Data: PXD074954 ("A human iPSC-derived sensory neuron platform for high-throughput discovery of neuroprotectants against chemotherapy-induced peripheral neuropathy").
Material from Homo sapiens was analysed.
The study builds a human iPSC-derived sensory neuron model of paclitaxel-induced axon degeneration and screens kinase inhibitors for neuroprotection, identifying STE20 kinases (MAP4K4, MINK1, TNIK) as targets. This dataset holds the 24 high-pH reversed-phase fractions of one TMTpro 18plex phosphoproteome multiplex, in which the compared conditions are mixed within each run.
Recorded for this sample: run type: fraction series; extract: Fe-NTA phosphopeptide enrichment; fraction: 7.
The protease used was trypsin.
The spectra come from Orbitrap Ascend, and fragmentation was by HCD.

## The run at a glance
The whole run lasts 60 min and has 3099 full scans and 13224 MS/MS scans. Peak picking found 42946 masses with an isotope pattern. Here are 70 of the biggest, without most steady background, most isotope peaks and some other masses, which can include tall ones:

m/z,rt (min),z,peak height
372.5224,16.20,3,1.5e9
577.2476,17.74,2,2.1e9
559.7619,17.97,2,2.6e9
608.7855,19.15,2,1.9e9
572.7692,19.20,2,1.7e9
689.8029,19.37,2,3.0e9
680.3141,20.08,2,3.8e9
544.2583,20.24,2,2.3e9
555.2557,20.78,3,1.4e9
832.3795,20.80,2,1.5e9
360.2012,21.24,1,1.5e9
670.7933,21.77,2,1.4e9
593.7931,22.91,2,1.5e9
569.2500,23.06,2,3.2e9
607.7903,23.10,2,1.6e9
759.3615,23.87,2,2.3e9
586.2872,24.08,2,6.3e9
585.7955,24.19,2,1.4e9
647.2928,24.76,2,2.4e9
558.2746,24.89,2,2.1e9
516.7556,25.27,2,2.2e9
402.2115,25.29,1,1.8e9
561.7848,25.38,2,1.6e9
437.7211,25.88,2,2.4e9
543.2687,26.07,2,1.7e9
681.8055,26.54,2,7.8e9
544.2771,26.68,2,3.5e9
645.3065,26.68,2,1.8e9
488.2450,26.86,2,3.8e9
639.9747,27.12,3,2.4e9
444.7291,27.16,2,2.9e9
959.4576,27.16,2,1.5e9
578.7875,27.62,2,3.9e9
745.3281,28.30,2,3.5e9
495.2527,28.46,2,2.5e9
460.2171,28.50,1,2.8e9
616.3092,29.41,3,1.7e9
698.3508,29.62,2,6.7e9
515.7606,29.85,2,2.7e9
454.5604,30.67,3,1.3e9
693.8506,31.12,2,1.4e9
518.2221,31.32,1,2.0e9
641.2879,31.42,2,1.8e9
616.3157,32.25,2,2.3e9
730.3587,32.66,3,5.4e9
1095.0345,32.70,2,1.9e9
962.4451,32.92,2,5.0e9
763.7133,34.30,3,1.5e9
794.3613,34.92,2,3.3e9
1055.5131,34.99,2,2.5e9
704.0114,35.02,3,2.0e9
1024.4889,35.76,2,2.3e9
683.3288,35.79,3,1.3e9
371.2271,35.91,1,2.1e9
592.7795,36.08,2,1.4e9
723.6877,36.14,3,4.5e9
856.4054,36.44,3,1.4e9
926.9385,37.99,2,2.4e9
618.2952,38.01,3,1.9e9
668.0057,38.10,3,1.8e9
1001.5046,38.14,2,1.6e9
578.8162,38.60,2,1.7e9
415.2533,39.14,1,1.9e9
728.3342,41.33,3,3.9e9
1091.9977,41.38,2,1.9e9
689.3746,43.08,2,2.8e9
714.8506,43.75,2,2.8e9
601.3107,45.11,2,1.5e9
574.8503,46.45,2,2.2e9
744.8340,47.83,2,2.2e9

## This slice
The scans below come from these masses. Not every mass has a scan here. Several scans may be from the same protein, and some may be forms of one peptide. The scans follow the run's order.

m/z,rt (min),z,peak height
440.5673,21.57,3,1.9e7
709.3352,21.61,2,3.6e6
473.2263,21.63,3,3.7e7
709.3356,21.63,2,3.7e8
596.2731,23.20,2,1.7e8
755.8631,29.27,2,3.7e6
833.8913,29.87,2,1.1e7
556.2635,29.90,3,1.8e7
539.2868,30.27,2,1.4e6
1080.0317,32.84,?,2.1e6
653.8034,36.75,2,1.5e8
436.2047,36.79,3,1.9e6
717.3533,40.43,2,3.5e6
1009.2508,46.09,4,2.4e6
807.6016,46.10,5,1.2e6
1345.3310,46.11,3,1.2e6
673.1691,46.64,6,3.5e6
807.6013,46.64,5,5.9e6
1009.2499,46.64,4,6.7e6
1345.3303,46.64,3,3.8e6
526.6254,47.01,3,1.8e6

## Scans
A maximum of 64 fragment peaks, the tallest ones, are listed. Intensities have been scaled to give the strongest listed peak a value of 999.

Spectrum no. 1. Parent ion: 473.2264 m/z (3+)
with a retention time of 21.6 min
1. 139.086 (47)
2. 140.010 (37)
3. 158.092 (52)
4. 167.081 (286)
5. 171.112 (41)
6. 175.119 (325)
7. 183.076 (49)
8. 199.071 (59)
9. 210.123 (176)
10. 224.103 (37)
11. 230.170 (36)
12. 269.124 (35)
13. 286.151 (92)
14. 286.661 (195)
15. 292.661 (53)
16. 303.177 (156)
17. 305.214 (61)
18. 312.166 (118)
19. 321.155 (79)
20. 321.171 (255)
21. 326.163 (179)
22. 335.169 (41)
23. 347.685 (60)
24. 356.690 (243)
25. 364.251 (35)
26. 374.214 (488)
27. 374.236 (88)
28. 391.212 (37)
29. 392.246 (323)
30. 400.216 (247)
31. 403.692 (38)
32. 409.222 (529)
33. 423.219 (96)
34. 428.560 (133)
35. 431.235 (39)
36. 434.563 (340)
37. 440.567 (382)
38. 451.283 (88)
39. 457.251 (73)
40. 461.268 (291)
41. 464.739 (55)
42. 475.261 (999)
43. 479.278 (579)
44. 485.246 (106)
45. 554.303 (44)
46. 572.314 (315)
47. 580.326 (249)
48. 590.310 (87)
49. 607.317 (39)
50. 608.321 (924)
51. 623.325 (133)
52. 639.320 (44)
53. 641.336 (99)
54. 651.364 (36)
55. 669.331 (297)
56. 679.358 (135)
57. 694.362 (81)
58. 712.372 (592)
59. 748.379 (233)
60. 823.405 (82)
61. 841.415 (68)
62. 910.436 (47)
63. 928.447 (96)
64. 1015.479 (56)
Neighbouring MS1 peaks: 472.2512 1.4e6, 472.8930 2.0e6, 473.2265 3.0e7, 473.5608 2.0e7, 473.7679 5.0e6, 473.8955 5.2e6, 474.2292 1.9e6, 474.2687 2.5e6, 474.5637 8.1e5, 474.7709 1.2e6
Annotation:
  175.119 y1 +R
  303.177 y2 +Q
  374.214 y3 +A
  475.261 y4 +T
  572.314 y5 +P
  286.661 y5++
  392.246 b1 +(tmtpro)-S
  479.278 b2 +S
  608.321 b3 +E
  679.358 b4 +A
  158.092 y1-NH3
  286.151 y2-NH3
  457.251 y4-H2O
  554.303 y5-H2O
  641.336 y6-H3PO4
  321.171 y6-H3PO4++
  712.372 y7-H3PO4
  356.690 y7-H3PO4++
  841.415 y8-H3PO4
  928.447 y9-H3PO4
  461.268 b2-H2O
  590.310 b3-H2O
  748.379 b5-H3PO4
  364.251 a1
  451.283 a2
  580.326 a3
  651.364 a4
  440.567 precursor-H3PO4+++
  305.214 tag ion
Best match: (tmtpro)-SSEAS(ph)PTAQR (near certain)

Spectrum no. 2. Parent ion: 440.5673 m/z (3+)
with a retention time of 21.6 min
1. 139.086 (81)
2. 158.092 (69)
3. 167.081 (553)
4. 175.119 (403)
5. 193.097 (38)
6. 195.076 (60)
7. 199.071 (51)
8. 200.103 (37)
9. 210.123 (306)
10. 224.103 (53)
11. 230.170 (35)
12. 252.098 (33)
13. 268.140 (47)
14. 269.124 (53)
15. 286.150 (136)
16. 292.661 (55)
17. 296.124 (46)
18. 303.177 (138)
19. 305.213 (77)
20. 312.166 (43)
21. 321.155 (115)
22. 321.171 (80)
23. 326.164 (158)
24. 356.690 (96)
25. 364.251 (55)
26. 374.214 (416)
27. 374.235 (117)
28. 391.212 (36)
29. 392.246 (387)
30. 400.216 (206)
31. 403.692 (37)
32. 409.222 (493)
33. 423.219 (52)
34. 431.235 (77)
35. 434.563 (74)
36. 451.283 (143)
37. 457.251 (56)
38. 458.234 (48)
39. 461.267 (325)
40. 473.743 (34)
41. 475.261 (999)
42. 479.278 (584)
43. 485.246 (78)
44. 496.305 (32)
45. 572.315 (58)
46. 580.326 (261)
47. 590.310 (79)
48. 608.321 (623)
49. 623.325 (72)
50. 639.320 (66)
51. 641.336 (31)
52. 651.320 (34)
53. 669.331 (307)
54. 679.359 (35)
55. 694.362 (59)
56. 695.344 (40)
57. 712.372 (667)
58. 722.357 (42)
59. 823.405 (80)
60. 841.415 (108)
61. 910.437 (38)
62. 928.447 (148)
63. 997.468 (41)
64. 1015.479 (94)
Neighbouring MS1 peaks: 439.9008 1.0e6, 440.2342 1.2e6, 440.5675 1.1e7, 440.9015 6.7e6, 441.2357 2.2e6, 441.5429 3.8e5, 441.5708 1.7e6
Compared with scan 1, the neutral mass is about 97.98 Da lighter. Recurring here: scan 1's b2, b3, b4, y1, y2, y3, y4 and y5.
Annotation:
  175.119 y1 +R
  303.177 y2 +Q
  374.214 y3 +A
  475.261 y4 +T
  572.315 y5 +P
  641.336 y6 +S(-h2o)
  321.171 y6++
  712.372 y7 +A
  356.690 y7++
  841.415 y8 +E
  928.447 y9 +S
  392.246 b1 +(tmtpro)-S
  479.278 b2 +S
  608.321 b3 +E
  679.359 b4 +A
  158.092 y1-NH3
  286.150 y2-NH3
  457.251 y4-H2O
  458.234 y4-NH3
  623.325 y6-H2O
  312.166 y6-H2O++
  694.362 y7-H2O
  695.344 y7-NH3
  823.405 y8-H2O
  910.437 y9-H2O
  461.267 b2-H2O
  590.310 b3-H2O
  364.251 a1
  451.283 a2
  580.326 a3
  434.563 precursor-H2O+++
  139.086 internal-S(-h2o)P-CO
  167.081 internal-S(-h2o)P
  200.103 internal-AQ
  305.213 tag ion
Best match: (tmtpro)-SSEAS(-h2o)PTAQR (very likely)

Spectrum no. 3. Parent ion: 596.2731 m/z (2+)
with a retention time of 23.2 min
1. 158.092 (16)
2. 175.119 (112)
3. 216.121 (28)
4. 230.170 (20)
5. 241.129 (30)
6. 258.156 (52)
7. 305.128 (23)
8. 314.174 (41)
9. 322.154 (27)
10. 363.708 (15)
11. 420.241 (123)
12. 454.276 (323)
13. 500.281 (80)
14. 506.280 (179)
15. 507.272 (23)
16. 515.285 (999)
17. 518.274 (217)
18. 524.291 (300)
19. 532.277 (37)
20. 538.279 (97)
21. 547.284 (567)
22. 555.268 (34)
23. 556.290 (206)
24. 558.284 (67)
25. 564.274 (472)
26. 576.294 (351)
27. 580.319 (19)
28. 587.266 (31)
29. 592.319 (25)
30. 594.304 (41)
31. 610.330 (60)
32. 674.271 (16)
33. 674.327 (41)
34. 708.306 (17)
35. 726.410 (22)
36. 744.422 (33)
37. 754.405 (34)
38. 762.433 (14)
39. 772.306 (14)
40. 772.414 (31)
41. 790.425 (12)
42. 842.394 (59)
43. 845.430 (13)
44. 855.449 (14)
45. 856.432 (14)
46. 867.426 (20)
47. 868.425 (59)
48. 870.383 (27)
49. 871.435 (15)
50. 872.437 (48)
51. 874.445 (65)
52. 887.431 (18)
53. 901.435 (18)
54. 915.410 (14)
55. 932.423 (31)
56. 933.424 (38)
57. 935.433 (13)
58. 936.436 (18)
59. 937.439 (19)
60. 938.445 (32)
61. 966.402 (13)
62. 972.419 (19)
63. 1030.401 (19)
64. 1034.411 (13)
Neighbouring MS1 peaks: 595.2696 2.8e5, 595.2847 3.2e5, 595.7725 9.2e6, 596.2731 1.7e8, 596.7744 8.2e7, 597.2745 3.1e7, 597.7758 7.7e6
Annotation:
  175.119 y1 +R
  322.154 y2 +M(ox)
  518.274 y4 +PV
  772.306 y6 +SS(ph)
  420.241 b1 +(tmtpro)-D
  507.272 b2 +S
  674.271 b3 +S(ph)
  870.383 b5 +PV
  158.092 y1-NH3
  258.156 y2-CH4SO
  305.128 y2-NH3
  454.276 y4-CH4SO
  674.327 y6-H3PO4
  708.306 y6-CH4SO
  576.294 b3-H3PO4
  772.414 b5-H3PO4
  842.394 a5
  547.284 precursor-H3PO4++
  564.274 precursor-CH4SO++
  587.266 precursor-H2O++
Best match: (tmtpro)-DSS(ph)PVM(ox)R (near certain)

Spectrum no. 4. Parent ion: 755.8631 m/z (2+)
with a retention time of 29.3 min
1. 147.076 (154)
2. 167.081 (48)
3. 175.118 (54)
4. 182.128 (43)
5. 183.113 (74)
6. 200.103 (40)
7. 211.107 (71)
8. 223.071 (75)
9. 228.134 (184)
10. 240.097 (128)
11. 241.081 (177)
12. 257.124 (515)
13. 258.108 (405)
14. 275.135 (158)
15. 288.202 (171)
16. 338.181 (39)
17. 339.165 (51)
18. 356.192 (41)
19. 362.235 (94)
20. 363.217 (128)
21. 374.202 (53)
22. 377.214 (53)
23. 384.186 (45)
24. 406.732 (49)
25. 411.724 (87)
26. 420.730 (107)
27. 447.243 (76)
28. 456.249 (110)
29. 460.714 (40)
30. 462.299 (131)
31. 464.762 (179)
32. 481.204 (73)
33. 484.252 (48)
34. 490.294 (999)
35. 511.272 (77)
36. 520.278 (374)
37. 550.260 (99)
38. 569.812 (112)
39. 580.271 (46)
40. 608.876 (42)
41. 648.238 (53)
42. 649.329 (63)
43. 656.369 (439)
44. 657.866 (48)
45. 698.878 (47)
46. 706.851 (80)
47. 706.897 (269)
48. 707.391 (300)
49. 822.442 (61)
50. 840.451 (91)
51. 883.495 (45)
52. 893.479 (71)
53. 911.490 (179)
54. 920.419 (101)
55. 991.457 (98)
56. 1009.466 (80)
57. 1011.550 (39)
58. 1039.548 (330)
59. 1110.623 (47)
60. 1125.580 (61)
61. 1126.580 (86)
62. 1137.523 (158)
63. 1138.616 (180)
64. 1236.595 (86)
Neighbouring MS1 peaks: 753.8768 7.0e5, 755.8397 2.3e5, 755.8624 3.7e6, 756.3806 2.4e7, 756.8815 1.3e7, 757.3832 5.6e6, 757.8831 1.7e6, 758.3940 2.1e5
Annotation:
  147.076 y1 +Q
  275.135 y2 +Q
  374.202 y3 +V
  362.235 b1 +(tmtpro)-G
  490.294 b2 +Q
  1009.466 b7
  1137.523 b8 +Q
  1236.595 b9 +V
  257.124 y2-H2O
  258.108 y2-NH3
  356.192 y3-H2O
  484.252 y4-H2O
  656.369 b4-H3PO4
  840.451 b6-H3PO4
  920.419 b6-H2O
  911.490 b7-H3PO4
  991.457 b7-H2O
  1039.548 b8-H3PO4
  1138.616 b9-H3PO4
  462.299 a2
  200.103 internal-AQ
  228.134 internal-QV
  384.186 internal-PSAQ
  648.238 internal-PS(ph)PSAQ
Best match: (tmtpro)-GQPS(ph)PSAQVQQ (near certain)

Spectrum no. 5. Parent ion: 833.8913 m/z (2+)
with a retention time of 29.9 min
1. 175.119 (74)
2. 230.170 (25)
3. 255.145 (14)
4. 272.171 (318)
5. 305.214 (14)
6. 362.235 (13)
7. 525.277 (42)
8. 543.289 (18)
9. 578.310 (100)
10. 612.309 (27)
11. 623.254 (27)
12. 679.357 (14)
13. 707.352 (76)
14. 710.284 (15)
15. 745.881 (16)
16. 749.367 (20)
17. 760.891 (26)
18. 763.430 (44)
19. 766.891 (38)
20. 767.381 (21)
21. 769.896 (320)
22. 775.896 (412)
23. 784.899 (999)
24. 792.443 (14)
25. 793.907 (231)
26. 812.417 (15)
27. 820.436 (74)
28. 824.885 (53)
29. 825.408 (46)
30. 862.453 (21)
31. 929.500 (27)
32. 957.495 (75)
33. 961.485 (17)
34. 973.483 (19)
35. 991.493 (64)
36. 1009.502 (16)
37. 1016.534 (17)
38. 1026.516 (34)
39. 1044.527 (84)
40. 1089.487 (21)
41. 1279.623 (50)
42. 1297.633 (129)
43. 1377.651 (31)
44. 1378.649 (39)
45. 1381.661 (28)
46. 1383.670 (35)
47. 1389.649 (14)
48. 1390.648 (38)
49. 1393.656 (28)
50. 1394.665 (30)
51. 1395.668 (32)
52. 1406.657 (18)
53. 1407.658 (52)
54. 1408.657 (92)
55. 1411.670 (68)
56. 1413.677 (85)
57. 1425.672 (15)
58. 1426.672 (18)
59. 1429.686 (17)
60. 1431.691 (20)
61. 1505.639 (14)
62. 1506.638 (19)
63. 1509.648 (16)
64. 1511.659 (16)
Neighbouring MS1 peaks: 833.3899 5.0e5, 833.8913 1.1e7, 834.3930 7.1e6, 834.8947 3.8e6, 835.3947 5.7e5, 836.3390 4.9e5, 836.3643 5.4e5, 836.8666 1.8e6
Annotation:
  175.119 y1 +R
  272.171 y2 +P
  623.254 y5 +PSS(ph)
  710.284 y6 +S
  362.235 b1 +(tmtpro)-G
  578.310 b3 +TD
  707.352 b4 +E
  820.436 b5 +L
  957.495 b6 +H
  1044.527 b7 +S
  255.145 y2-NH3
  525.277 y5-H3PO4
  612.309 y6-H3PO4
  749.367 y7-H3PO4
  862.453 y8-H3PO4
  991.493 y9-H3PO4
  1026.516 b7-H2O
  1297.633 b10-H3PO4
  679.357 a4
  792.443 a5
  929.500 a6
  1016.534 a7
  784.899 precursor-H3PO4++
  824.885 precursor-H2O++
  305.214 tag ion
Best match: (tmtpro)-GTDELHSPSS(ph)PR (very likely) / (tmtpro)-GTDELHSPS(ph)SPR (long shot)
Positional isomers that this scan does not fully resolve.

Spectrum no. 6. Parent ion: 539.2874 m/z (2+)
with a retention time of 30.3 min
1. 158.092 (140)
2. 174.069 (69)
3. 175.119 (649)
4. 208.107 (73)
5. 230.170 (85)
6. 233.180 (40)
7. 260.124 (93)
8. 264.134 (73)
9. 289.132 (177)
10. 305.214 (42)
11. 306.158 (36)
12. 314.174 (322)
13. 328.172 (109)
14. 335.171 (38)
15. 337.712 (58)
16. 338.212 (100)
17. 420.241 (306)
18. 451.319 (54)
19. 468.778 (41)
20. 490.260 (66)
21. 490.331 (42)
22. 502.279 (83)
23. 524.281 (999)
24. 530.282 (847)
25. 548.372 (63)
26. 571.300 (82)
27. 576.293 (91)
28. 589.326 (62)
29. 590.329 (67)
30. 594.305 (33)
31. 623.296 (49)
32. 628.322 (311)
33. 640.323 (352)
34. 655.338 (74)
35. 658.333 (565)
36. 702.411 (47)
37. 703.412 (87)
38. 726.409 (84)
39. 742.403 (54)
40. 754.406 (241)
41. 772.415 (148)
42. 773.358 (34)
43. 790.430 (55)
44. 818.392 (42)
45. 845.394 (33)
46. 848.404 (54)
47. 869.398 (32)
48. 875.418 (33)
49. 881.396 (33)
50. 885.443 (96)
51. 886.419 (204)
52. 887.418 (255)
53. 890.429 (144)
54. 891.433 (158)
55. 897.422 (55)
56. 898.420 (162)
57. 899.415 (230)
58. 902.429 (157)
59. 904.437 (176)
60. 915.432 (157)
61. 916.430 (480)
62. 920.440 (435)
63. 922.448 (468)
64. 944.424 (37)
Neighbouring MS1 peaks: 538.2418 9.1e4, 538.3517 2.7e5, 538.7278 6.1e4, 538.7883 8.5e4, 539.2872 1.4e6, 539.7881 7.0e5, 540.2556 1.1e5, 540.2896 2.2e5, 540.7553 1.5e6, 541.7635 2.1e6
Compared with scan 3, the neutral mass is about 113.97 Da lighter. Recurring here: that scan's b1 and y1. Shifted by that mass: scan 3's y6 to 658.333.
Annotation:
  175.119 y1 +R
  306.158 y2 +M
  502.279 y4 +PV
  571.300 y5 +S(-h2o)
  658.333 y6 +S
  420.241 b1 +(tmtpro)-D
  576.293 b3 +SS(-h2o)
  772.415 b5 +PV
  158.092 y1-NH3
  289.132 y2-NH3
  640.323 y6-H2O
  655.338 b4-H2O
  754.406 b5-H2O
  885.443 b6-H2O
  530.282 precursor-H2O++
  305.214 tag ion
Best match: (tmtpro)-DSS(-h2o)PVMR (likely) / (tmtpro)-DS(-h2o)SPVMR (long shot)
Positional isomers that this scan does not fully resolve.

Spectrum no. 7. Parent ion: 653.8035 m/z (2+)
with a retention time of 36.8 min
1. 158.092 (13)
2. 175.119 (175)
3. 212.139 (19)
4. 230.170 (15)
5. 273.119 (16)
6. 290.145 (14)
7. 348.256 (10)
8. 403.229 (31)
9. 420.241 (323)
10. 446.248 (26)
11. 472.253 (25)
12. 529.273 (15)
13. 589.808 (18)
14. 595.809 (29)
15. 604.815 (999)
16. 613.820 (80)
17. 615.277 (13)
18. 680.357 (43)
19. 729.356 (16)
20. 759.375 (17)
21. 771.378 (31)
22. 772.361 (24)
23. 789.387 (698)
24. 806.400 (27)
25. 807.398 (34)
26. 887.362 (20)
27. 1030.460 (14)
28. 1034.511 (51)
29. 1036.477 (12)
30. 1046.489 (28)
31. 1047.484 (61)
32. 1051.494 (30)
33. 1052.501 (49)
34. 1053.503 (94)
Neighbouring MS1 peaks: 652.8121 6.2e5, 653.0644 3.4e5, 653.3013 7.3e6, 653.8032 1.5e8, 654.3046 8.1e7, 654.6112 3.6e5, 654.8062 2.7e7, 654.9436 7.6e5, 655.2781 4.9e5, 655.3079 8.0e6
Annotation:
  175.119 y1 +R
  290.145 y2 +D
  403.229 y3 +L
  887.362 y7
  420.241 b1 +(tmtpro)-D
  680.357 b3 +PY
  158.092 y1-NH3
  273.119 y2-NH3
  472.253 y4-H3PO4
  529.273 y5-H3PO4
  789.387 y7-H3PO4
  806.400 b5-H3PO4
  1034.511 b7-H3PO4
  604.815 precursor-H3PO4++
Best match: (tmtpro)-DPYGS(ph)LDR (near certain)

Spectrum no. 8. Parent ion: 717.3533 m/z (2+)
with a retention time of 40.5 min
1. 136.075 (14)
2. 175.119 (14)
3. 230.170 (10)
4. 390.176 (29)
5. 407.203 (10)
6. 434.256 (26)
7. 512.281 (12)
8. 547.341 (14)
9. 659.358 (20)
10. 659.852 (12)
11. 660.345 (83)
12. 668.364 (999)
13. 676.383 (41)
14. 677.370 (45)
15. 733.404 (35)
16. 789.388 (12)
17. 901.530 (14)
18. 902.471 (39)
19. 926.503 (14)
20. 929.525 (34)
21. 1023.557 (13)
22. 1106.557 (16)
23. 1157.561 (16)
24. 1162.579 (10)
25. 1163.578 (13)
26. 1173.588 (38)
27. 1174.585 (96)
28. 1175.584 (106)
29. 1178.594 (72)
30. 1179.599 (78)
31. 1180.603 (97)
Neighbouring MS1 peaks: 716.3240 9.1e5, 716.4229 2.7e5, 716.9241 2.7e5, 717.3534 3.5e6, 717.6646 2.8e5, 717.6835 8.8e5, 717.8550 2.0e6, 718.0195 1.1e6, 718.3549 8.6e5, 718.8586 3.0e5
Annotation:
  175.119 y1 +R
  434.256 b1 +(tmtpro)-E
  547.341 b2 +L
  676.383 b3 +E
  733.404 b4 +G
  929.525 b6 +PV
  407.203 y3-H3PO4
  660.345 y6-H3PO4
  789.388 y7-H3PO4
  902.471 y8-H3PO4
  901.530 a6
  668.364 precursor-H3PO4++
  136.075 imm(Y)
Best match: (tmtpro)-ELEGPVYS(ph)R (near certain)

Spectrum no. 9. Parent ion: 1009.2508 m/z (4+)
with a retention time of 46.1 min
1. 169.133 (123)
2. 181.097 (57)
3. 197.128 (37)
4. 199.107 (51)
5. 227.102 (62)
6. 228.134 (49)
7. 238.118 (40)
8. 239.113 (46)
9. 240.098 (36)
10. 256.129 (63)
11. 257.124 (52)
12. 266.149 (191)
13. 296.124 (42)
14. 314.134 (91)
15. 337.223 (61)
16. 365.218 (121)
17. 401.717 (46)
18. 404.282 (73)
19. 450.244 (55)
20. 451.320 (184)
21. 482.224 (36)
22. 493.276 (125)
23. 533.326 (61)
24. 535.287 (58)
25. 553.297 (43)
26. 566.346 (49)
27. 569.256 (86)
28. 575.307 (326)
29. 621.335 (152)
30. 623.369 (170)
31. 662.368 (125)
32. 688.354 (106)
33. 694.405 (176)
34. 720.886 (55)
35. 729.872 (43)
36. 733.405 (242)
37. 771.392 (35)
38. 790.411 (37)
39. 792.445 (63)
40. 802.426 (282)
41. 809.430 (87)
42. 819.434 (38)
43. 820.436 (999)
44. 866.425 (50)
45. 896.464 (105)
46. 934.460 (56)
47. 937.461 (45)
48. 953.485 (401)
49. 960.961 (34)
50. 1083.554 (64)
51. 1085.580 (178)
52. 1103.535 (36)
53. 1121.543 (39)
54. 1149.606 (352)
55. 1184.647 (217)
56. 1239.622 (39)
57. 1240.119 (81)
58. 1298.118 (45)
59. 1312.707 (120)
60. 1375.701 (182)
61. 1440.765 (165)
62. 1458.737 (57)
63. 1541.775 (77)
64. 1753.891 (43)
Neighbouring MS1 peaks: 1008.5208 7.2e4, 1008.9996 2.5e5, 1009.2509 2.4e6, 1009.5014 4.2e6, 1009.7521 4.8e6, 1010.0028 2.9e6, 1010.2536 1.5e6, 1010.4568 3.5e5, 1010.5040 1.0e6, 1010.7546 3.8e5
Annotation:
  451.320 y1 +K(tmtpro)
  566.346 y2 +D
  623.369 y3 +G
  694.405 y4 +A
  809.430 y5 +D
  896.464 y6 +S
  953.485 y7 +G
  1149.606 y9 +PV
  575.307 y9++
  1375.701 y11 +PE
  688.354 y11++
  404.282 b1 +(tmtpro)-V
  533.326 b2 +E
  662.368 b3 +E
  733.405 b4 +A
  820.436 b5 +S
  1085.580 b8 +PPA
  1184.647 b9 +V
  1312.707 b10 +Q
  1440.765 b11 +Q
  1753.891 b14 +PTD
  1458.737 y12-H3PO4
  729.872 y12-H3PO4++
  802.426 b5-H2O
  792.445 a5
  169.133 internal-PV-CO
  181.097 internal-PT-H2O
  197.128 internal-PV
  199.107 internal-PT
  227.102 internal-PE
  228.134 internal-VQ
  238.118 internal-ASP-H2O
  256.129 internal-ASP
  257.124 internal-QQ
  266.149 internal-PPA
  296.124 internal-PTD-H2O
  314.134 internal-PTD
  365.218 internal-PPAV
  482.224 internal-PTDPA
  493.276 internal-PPAVQ
  553.297 internal-PASPTV
  569.256 internal-PTDPAS
  621.335 internal-PPAVQQ
Best match: (tmtpro)-VEEASPPAVQQPTDPASPTVATT(ph)PEPVGSDAGDK(tmtpro) (very likely) / (tmtpro)-VEEASPPAVQQPTDPAS(ph)PTVATTPEPVGSDAGDK(tmtpro) (long shot)
Positional isomers that this scan does not fully resolve.

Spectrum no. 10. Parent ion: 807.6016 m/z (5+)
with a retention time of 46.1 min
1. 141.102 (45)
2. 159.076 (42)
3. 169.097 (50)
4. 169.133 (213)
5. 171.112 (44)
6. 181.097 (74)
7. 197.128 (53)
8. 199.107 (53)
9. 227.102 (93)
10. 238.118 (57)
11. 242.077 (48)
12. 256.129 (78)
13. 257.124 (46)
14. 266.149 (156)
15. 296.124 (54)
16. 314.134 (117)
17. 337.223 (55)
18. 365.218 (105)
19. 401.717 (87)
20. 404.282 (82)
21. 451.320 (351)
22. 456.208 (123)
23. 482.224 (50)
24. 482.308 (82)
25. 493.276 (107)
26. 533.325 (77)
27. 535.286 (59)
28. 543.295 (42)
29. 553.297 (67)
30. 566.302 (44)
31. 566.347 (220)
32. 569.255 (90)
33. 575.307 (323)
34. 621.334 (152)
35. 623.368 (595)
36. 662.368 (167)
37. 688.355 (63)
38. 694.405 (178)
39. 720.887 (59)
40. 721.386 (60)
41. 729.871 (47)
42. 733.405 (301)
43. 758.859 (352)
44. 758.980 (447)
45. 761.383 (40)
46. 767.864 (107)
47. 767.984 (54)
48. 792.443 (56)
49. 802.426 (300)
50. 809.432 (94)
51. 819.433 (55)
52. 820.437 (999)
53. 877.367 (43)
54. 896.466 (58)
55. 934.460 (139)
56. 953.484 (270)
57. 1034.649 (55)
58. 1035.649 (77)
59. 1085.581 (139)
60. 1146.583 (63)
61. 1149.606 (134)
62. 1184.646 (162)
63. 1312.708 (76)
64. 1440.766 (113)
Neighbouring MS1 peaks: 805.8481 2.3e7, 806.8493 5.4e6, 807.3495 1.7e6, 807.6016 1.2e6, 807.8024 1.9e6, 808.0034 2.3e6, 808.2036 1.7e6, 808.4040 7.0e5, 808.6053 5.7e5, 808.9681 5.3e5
The same neutral mass as scan 9, at another charge and at about the same time. The peaks in common include scan 9's y3, y4, y5, y6, y7, y9, y9++ and y11++.
Annotation:
  451.320 y1 +K(tmtpro)
  566.347 y2 +D
  623.368 y3 +G
  694.405 y4 +A
  809.432 y5 +D
  896.466 y6 +S
  953.484 y7 +G
  1149.606 y9 +PV
  575.307 y9++
  688.355 y11++ +PE
  404.282 b1 +(tmtpro)-V
  533.325 b2 +E
  662.368 b3 +E
  733.405 b4 +A
  820.437 b5 +S
  1085.581 b8 +PPA
  1184.646 b9 +V
  1312.708 b10 +Q
  1440.766 b11 +Q
  566.302 y9-H2O++
  729.871 y12-H3PO4++
  802.426 b5-H2O
  792.443 a5
  141.102 internal-PA-CO
  159.076 internal-AS
  169.097 internal-PA
  169.133 internal-PV-CO
  171.112 internal-AV
  181.097 internal-PT-H2O
  197.128 internal-PV
  199.107 internal-PT
  227.102 internal-PE
  238.118 internal-ASP-H2O
  256.129 internal-ASP
  257.124 internal-QQ
  266.149 internal-PPA
  296.124 internal-PTD-H2O
  314.134 internal-PTD
  365.218 internal-PPAV
  456.208 internal-PVGSD
  482.224 internal-PTDPA
  493.276 internal-PPAVQ
  553.297 internal-PASPTV
  569.255 internal-PTDPAS
  621.334 internal-PPAVQQ
Best match: (tmtpro)-VEEASPPAVQQPTDPASPTVATT(ph)PEPVGSDAGDK(tmtpro) (toss-up) / (tmtpro)-VEEASPPAVQQPTDPAS(ph)PTVATTPEPVGSDAGDK(tmtpro) (long shot)
Positional isomers that this scan does not fully resolve.

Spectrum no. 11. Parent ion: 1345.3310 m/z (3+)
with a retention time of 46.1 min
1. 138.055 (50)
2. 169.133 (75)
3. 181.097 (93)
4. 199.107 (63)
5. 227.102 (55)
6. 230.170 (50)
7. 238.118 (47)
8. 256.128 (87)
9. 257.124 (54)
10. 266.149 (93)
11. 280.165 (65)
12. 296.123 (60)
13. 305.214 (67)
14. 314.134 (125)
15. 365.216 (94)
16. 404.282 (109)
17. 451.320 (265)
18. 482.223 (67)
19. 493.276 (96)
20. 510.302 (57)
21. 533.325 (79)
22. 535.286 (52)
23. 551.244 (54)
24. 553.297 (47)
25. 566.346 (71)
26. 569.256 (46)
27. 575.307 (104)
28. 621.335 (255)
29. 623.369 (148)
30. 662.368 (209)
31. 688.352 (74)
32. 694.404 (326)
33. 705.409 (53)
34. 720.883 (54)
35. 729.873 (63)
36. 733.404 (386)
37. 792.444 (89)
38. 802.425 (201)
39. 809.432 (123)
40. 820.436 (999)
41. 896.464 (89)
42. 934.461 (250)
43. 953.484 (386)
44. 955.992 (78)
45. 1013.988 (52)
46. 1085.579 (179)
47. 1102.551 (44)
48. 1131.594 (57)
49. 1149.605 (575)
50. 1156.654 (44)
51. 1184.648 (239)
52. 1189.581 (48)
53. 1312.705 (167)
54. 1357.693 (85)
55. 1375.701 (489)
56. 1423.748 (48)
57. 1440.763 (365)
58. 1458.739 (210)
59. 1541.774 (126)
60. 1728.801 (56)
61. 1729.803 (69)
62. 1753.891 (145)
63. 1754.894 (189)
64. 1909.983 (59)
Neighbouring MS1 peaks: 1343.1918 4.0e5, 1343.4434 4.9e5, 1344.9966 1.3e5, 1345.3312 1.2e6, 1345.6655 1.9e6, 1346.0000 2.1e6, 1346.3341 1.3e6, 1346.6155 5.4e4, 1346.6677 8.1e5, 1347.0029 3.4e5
The same neutral mass as scan 9, in a different charge state and at about the same time. The peaks in common include scan 9's y4, y5, y6, y7, y9, y9++, y11 and y11++.
Annotation:
  451.320 y1 +K(tmtpro)
  566.346 y2 +D
  623.369 y3 +G
  694.404 y4 +A
  809.432 y5 +D
  896.464 y6 +S
  953.484 y7 +G
  1149.605 y9 +PV
  575.307 y9++
  1375.701 y11 +PE
  688.352 y11++
  1728.801 y14 +ATT(ph)
  404.282 b1 +(tmtpro)-V
  533.325 b2 +E
  662.368 b3 +E
  733.404 b4 +A
  820.436 b5 +S
  1085.579 b8 +PPA
  1184.648 b9 +V
  1312.705 b10 +Q
  1440.763 b11 +Q
  1753.891 b14 +PTD
  1131.594 y9-H2O
  1357.693 y11-H2O
  1458.739 y12-H3PO4
  729.873 y12-H3PO4++
  802.425 b5-H2O
  1423.748 b11-NH3
  705.409 a4
  792.444 a5
  1156.654 a9
  181.097 internal-PT-H2O
  199.107 internal-PT
  227.102 internal-PE
  238.118 internal-ASP-H2O
  256.128 internal-ASP
  257.124 internal-QQ
  266.149 internal-PPA
  296.123 internal-PTD-H2O
  314.134 internal-PTD
  365.216 internal-PPAV
  482.223 internal-PTDPA
  493.276 internal-PPAVQ
  553.297 internal-PASPTV
  569.256 internal-PTDPAS
  621.335 internal-PPAVQQ
  305.214 tag ion
  1729.803 y14 M+1
  1754.894 b14 M+1
Best match: (tmtpro)-VEEASPPAVQQPTDPASPTVATT(ph)PEPVGSDAGDK(tmtpro) (very likely)

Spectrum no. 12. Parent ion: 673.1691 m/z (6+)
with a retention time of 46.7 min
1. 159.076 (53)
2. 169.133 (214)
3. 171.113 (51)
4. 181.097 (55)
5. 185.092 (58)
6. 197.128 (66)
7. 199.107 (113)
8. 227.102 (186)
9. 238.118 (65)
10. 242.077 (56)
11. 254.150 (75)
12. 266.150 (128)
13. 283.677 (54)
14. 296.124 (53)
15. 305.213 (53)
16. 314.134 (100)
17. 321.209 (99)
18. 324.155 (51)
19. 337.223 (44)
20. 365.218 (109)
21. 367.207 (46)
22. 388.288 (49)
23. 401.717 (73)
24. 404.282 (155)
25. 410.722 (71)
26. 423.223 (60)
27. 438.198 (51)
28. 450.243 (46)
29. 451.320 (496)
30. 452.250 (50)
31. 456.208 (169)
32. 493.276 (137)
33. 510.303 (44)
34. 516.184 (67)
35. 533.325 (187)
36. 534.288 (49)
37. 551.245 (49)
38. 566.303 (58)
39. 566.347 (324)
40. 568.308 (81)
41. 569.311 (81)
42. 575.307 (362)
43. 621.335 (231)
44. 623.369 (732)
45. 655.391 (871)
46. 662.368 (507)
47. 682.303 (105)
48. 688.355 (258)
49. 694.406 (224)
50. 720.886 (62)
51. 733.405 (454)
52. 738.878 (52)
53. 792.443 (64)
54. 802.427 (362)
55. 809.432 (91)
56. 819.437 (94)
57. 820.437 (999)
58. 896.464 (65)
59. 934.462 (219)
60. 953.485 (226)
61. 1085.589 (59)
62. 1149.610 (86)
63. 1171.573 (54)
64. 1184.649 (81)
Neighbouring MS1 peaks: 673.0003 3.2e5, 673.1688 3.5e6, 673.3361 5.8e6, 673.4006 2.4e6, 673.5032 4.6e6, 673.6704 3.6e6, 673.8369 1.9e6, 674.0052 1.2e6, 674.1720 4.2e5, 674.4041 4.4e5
Same neutral mass as scan 11, at another charge. A modification may sit on another residue here, which would move the fragments between the two sites. The peaks in common include that scan's y3, y4, y5, y6, y7, y9, y9++ and y11++.
Annotation:
  451.320 y1 +K(tmtpro)
  566.347 y2 +D
  283.677 y2++
  623.369 y3 +G
  694.406 y4 +A
  809.432 y5 +D
  896.464 y6 +S
  953.485 y7 +G
  1149.610 y9 +PV
  575.307 y9++
  688.355 y11++ +PE
  738.878 y12++ +T
  404.282 b1 +(tmtpro)-V
  533.325 b2 +E
  662.368 b3 +E
  733.405 b4 +A
  820.437 b5 +S
  1085.589 b8 +PPA
  1184.649 b9 +V
  566.303 y9-H2O++
  802.427 b5-H2O
  792.443 a5
  159.076 internal-AS
  169.133 internal-PV-CO
  171.113 internal-AV
  181.097 internal-PT-H2O
  185.092 internal-SP
  197.128 internal-PV
  199.107 internal-PT
  227.102 internal-PE
  254.150 internal-PVG
  266.150 internal-PPA
  296.124 internal-PTD-H2O
  314.134 internal-PTD
  324.155 internal-PEP
  365.218 internal-PPAV
  423.223 internal-PEPV
  456.208 internal-PVGSD
  493.276 internal-PPAVQ
  621.335 internal-PPAVQQ
  305.213 tag ion
Best match: (tmtpro)-VEEASPPAVQQPTDPAS(ph)PTVATTPEPVGSDAGDK(tmtpro) (likely) / (tmtpro)-VEEASPPAVQQPT(ph)DPASPTVATTPEPVGSDAGDK(tmtpro) (long shot) / (tmtpro)-VEEASPPAVQQPTDPASPTVATT(ph)PEPVGSDAGDK(tmtpro) (long shot) / (tmtpro)-VEEASPPAVQQPTDPASPT(ph)VATTPEPVGSDAGDK(tmtpro) (long shot)
Positional isomers that this scan does not fully resolve.

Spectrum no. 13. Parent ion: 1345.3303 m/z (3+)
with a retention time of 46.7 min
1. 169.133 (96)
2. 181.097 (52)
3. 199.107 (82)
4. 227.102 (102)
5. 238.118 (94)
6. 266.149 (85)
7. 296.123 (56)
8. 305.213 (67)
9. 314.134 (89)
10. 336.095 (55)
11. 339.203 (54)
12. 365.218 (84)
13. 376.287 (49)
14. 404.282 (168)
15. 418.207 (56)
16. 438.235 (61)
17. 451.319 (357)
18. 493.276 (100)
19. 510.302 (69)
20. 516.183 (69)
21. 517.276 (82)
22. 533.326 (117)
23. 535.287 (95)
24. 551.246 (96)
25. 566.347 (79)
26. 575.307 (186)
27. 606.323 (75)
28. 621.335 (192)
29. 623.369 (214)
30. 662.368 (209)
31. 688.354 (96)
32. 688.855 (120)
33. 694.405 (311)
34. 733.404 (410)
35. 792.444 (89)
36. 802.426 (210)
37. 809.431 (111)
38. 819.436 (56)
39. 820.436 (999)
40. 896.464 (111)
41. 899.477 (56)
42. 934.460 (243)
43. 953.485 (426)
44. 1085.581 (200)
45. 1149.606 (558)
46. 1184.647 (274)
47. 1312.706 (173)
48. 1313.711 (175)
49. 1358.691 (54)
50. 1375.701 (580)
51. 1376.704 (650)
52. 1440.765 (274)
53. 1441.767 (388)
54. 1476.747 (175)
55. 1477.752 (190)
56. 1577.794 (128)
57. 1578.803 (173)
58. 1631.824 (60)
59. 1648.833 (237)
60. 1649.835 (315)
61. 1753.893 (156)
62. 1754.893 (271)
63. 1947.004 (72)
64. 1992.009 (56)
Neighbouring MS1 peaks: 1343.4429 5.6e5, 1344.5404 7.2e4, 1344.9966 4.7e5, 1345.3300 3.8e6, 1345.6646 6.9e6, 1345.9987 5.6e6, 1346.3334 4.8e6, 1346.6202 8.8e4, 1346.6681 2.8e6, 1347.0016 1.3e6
The same precursor as scan 11. A modification may sit on another residue here, which would move the fragments between the two sites. Shared peaks include that scan's y4, y5, y6, y7, y9, y9++, y11 and y11++.
Annotation:
  451.319 y1 +K(tmtpro)
  566.347 y2 +D
  623.369 y3 +G
  694.405 y4 +A
  809.431 y5 +D
  896.464 y6 +S
  953.485 y7 +G
  1149.606 y9 +PV
  575.307 y9++
  1375.701 y11 +PE
  688.354 y11++
  1476.747 y12 +T
  1577.794 y13 +T
  1648.833 y14 +A
  404.282 b1 +(tmtpro)-V
  533.326 b2 +E
  662.368 b3 +E
  733.404 b4 +A
  820.436 b5 +S
  1085.581 b8 +PPA
  1184.647 b9 +V
  1312.706 b10 +Q
  1440.765 b11 +Q
  1753.893 b14 +PTD
  802.426 b5-H2O
  899.477 b6-H2O
  376.287 a1
  792.444 a5
  181.097 internal-PT-H2O
  199.107 internal-PT
  227.102 internal-PE
  266.149 internal-PPA
  296.123 internal-PTD-H2O
  314.134 internal-PTD
  336.095 internal-PAS(ph)
  365.218 internal-PPAV
  493.276 internal-PPAVQ
  621.335 internal-PPAVQQ
  305.213 tag ion
  688.855 y11++ M+1
  1313.711 b10 M+1
  1376.704 y11 M+1
  1441.767 b11 M+1
  1477.752 y12 M+1
  1578.803 y13 M+1
  1649.835 y14 M+1
  1754.893 b14 M+1
Best match: (tmtpro)-VEEASPPAVQQPTDPAS(ph)PTVATTPEPVGSDAGDK(tmtpro) (very likely) / (tmtpro)-VEEASPPAVQQPTDPASPT(ph)VATTPEPVGSDAGDK(tmtpro) (long shot)
Positional isomers that this scan does not fully resolve.

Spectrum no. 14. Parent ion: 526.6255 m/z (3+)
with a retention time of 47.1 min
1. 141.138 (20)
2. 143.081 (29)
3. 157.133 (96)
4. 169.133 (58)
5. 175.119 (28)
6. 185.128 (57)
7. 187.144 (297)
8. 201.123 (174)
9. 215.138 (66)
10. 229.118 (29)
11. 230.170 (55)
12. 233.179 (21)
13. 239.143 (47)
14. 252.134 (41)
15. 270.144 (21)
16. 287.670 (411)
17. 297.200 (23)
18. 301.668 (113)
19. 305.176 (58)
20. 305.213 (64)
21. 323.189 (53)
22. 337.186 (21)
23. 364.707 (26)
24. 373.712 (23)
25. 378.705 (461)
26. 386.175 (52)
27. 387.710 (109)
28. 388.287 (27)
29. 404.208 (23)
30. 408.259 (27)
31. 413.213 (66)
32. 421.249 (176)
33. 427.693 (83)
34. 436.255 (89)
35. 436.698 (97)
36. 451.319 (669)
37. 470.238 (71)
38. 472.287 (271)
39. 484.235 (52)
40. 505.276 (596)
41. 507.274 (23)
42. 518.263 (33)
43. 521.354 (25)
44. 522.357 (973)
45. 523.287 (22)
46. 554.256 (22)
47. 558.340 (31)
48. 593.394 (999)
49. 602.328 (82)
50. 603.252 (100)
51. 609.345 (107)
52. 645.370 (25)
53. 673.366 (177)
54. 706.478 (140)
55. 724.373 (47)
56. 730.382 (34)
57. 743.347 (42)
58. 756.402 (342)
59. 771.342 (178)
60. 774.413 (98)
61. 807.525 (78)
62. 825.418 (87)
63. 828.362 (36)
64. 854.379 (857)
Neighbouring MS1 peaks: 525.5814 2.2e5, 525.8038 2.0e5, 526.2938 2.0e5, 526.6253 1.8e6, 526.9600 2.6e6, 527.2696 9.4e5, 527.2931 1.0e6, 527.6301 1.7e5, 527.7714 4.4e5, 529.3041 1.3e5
Annotation:
  451.319 y1 +K(tmtpro)
  522.357 y2 +A
  593.394 y3 +A
  297.200 y3++
  706.478 y4 +I
  807.525 y5 +T
  436.255 b1 +(tmtpro)-M
  603.252 b2 +S(ph)
  771.342 b4 +PA
  505.276 b2-H3PO4
  602.328 b3-H3PO4
  673.366 b4-H3PO4
  774.413 b5-H3PO4
  854.379 b5-H2O
  408.259 a1
  743.347 a4
  143.081 internal-AA
  157.133 internal-IA-CO
  185.128 internal-IA
  187.144 internal-TI-CO
  215.138 internal-TI
  252.134 internal-PAT-H2O
  270.144 internal-PAT
  305.213 tag ion
Best match: (tmtpro)-MS(ph)PATIAAK(tmtpro) (near certain)

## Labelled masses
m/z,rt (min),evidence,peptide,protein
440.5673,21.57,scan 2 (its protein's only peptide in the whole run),(tmtpro)-SSEAS(-h2o)PTAQR,BRAP (rests on one peptide)
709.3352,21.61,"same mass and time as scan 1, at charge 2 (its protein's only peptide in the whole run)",(tmtpro)-SSEAS(ph)PTAQR,BRAP (rests on one peptide)
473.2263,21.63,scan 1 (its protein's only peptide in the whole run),(tmtpro)-SSEAS(ph)PTAQR,BRAP (rests on one peptide)
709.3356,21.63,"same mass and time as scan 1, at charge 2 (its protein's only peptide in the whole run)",(tmtpro)-SSEAS(ph)PTAQR,BRAP (rests on one peptide)
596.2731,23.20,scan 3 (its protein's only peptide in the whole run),(tmtpro)-DSS(ph)PVM(ox)R,RBL2 (rests on one peptide)
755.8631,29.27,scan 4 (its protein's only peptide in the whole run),(tmtpro)-GQPS(ph)PSAQVQQ,MAPK10 (rests on one peptide)
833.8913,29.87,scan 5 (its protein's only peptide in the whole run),(tmtpro)-GTDELHSPSS(ph)PR (site uncertain),TP53INP1 (rests on one peptide)
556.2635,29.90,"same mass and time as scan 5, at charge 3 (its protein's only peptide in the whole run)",(tmtpro)-GTDELHSPSS(ph)PR (site uncertain),TP53INP1 (rests on one peptide)
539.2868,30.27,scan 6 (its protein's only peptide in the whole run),(tmtpro)-DSS(-h2o)PVMR (site uncertain),RBL2 (rests on one peptide)
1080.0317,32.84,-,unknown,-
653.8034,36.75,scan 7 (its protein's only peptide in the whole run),(tmtpro)-DPYGS(ph)LDR,MARVELD2 (rests on one peptide)
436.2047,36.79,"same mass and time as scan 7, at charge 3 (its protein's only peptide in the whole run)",(tmtpro)-DPYGS(ph)LDR,MARVELD2 (rests on one peptide)
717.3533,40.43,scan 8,(tmtpro)-ELEGPVYS(ph)R,SRGAP2
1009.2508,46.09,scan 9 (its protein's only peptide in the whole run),(tmtpro)-VEEASPPAVQQPTDPASPTVATT(ph)PEPVGSDAGDK(tmtpro) (site uncertain),DNMT3A (rests on one peptide)
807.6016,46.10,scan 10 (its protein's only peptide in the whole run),(tmtpro)-VEEASPPAVQQPTDPASPTVATT(ph)PEPVGSDAGDK(tmtpro) (site uncertain),DNMT3A (rests on one peptide)
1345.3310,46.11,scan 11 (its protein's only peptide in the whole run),(tmtpro)-VEEASPPAVQQPTDPASPTVATT(ph)PEPVGSDAGDK(tmtpro),DNMT3A (rests on one peptide)
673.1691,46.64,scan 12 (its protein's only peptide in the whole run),(tmtpro)-VEEASPPAVQQPTDPAS(ph)PTVATTPEPVGSDAGDK(tmtpro) (site uncertain),DNMT3A (rests on one peptide)
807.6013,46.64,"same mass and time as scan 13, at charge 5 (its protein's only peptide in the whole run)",(tmtpro)-VEEASPPAVQQPTDPAS(ph)PTVATTPEPVGSDAGDK(tmtpro) (site uncertain),DNMT3A (rests on one peptide)
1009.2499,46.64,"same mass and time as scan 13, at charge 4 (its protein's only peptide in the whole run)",(tmtpro)-VEEASPPAVQQPTDPAS(ph)PTVATTPEPVGSDAGDK(tmtpro) (site uncertain),DNMT3A (rests on one peptide)
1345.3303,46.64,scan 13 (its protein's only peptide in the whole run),(tmtpro)-VEEASPPAVQQPTDPAS(ph)PTVATTPEPVGSDAGDK(tmtpro) (site uncertain),DNMT3A (rests on one peptide)
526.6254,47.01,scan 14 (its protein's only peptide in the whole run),(tmtpro)-MS(ph)PATIAAK(tmtpro),MTSS2 (rests on one peptide)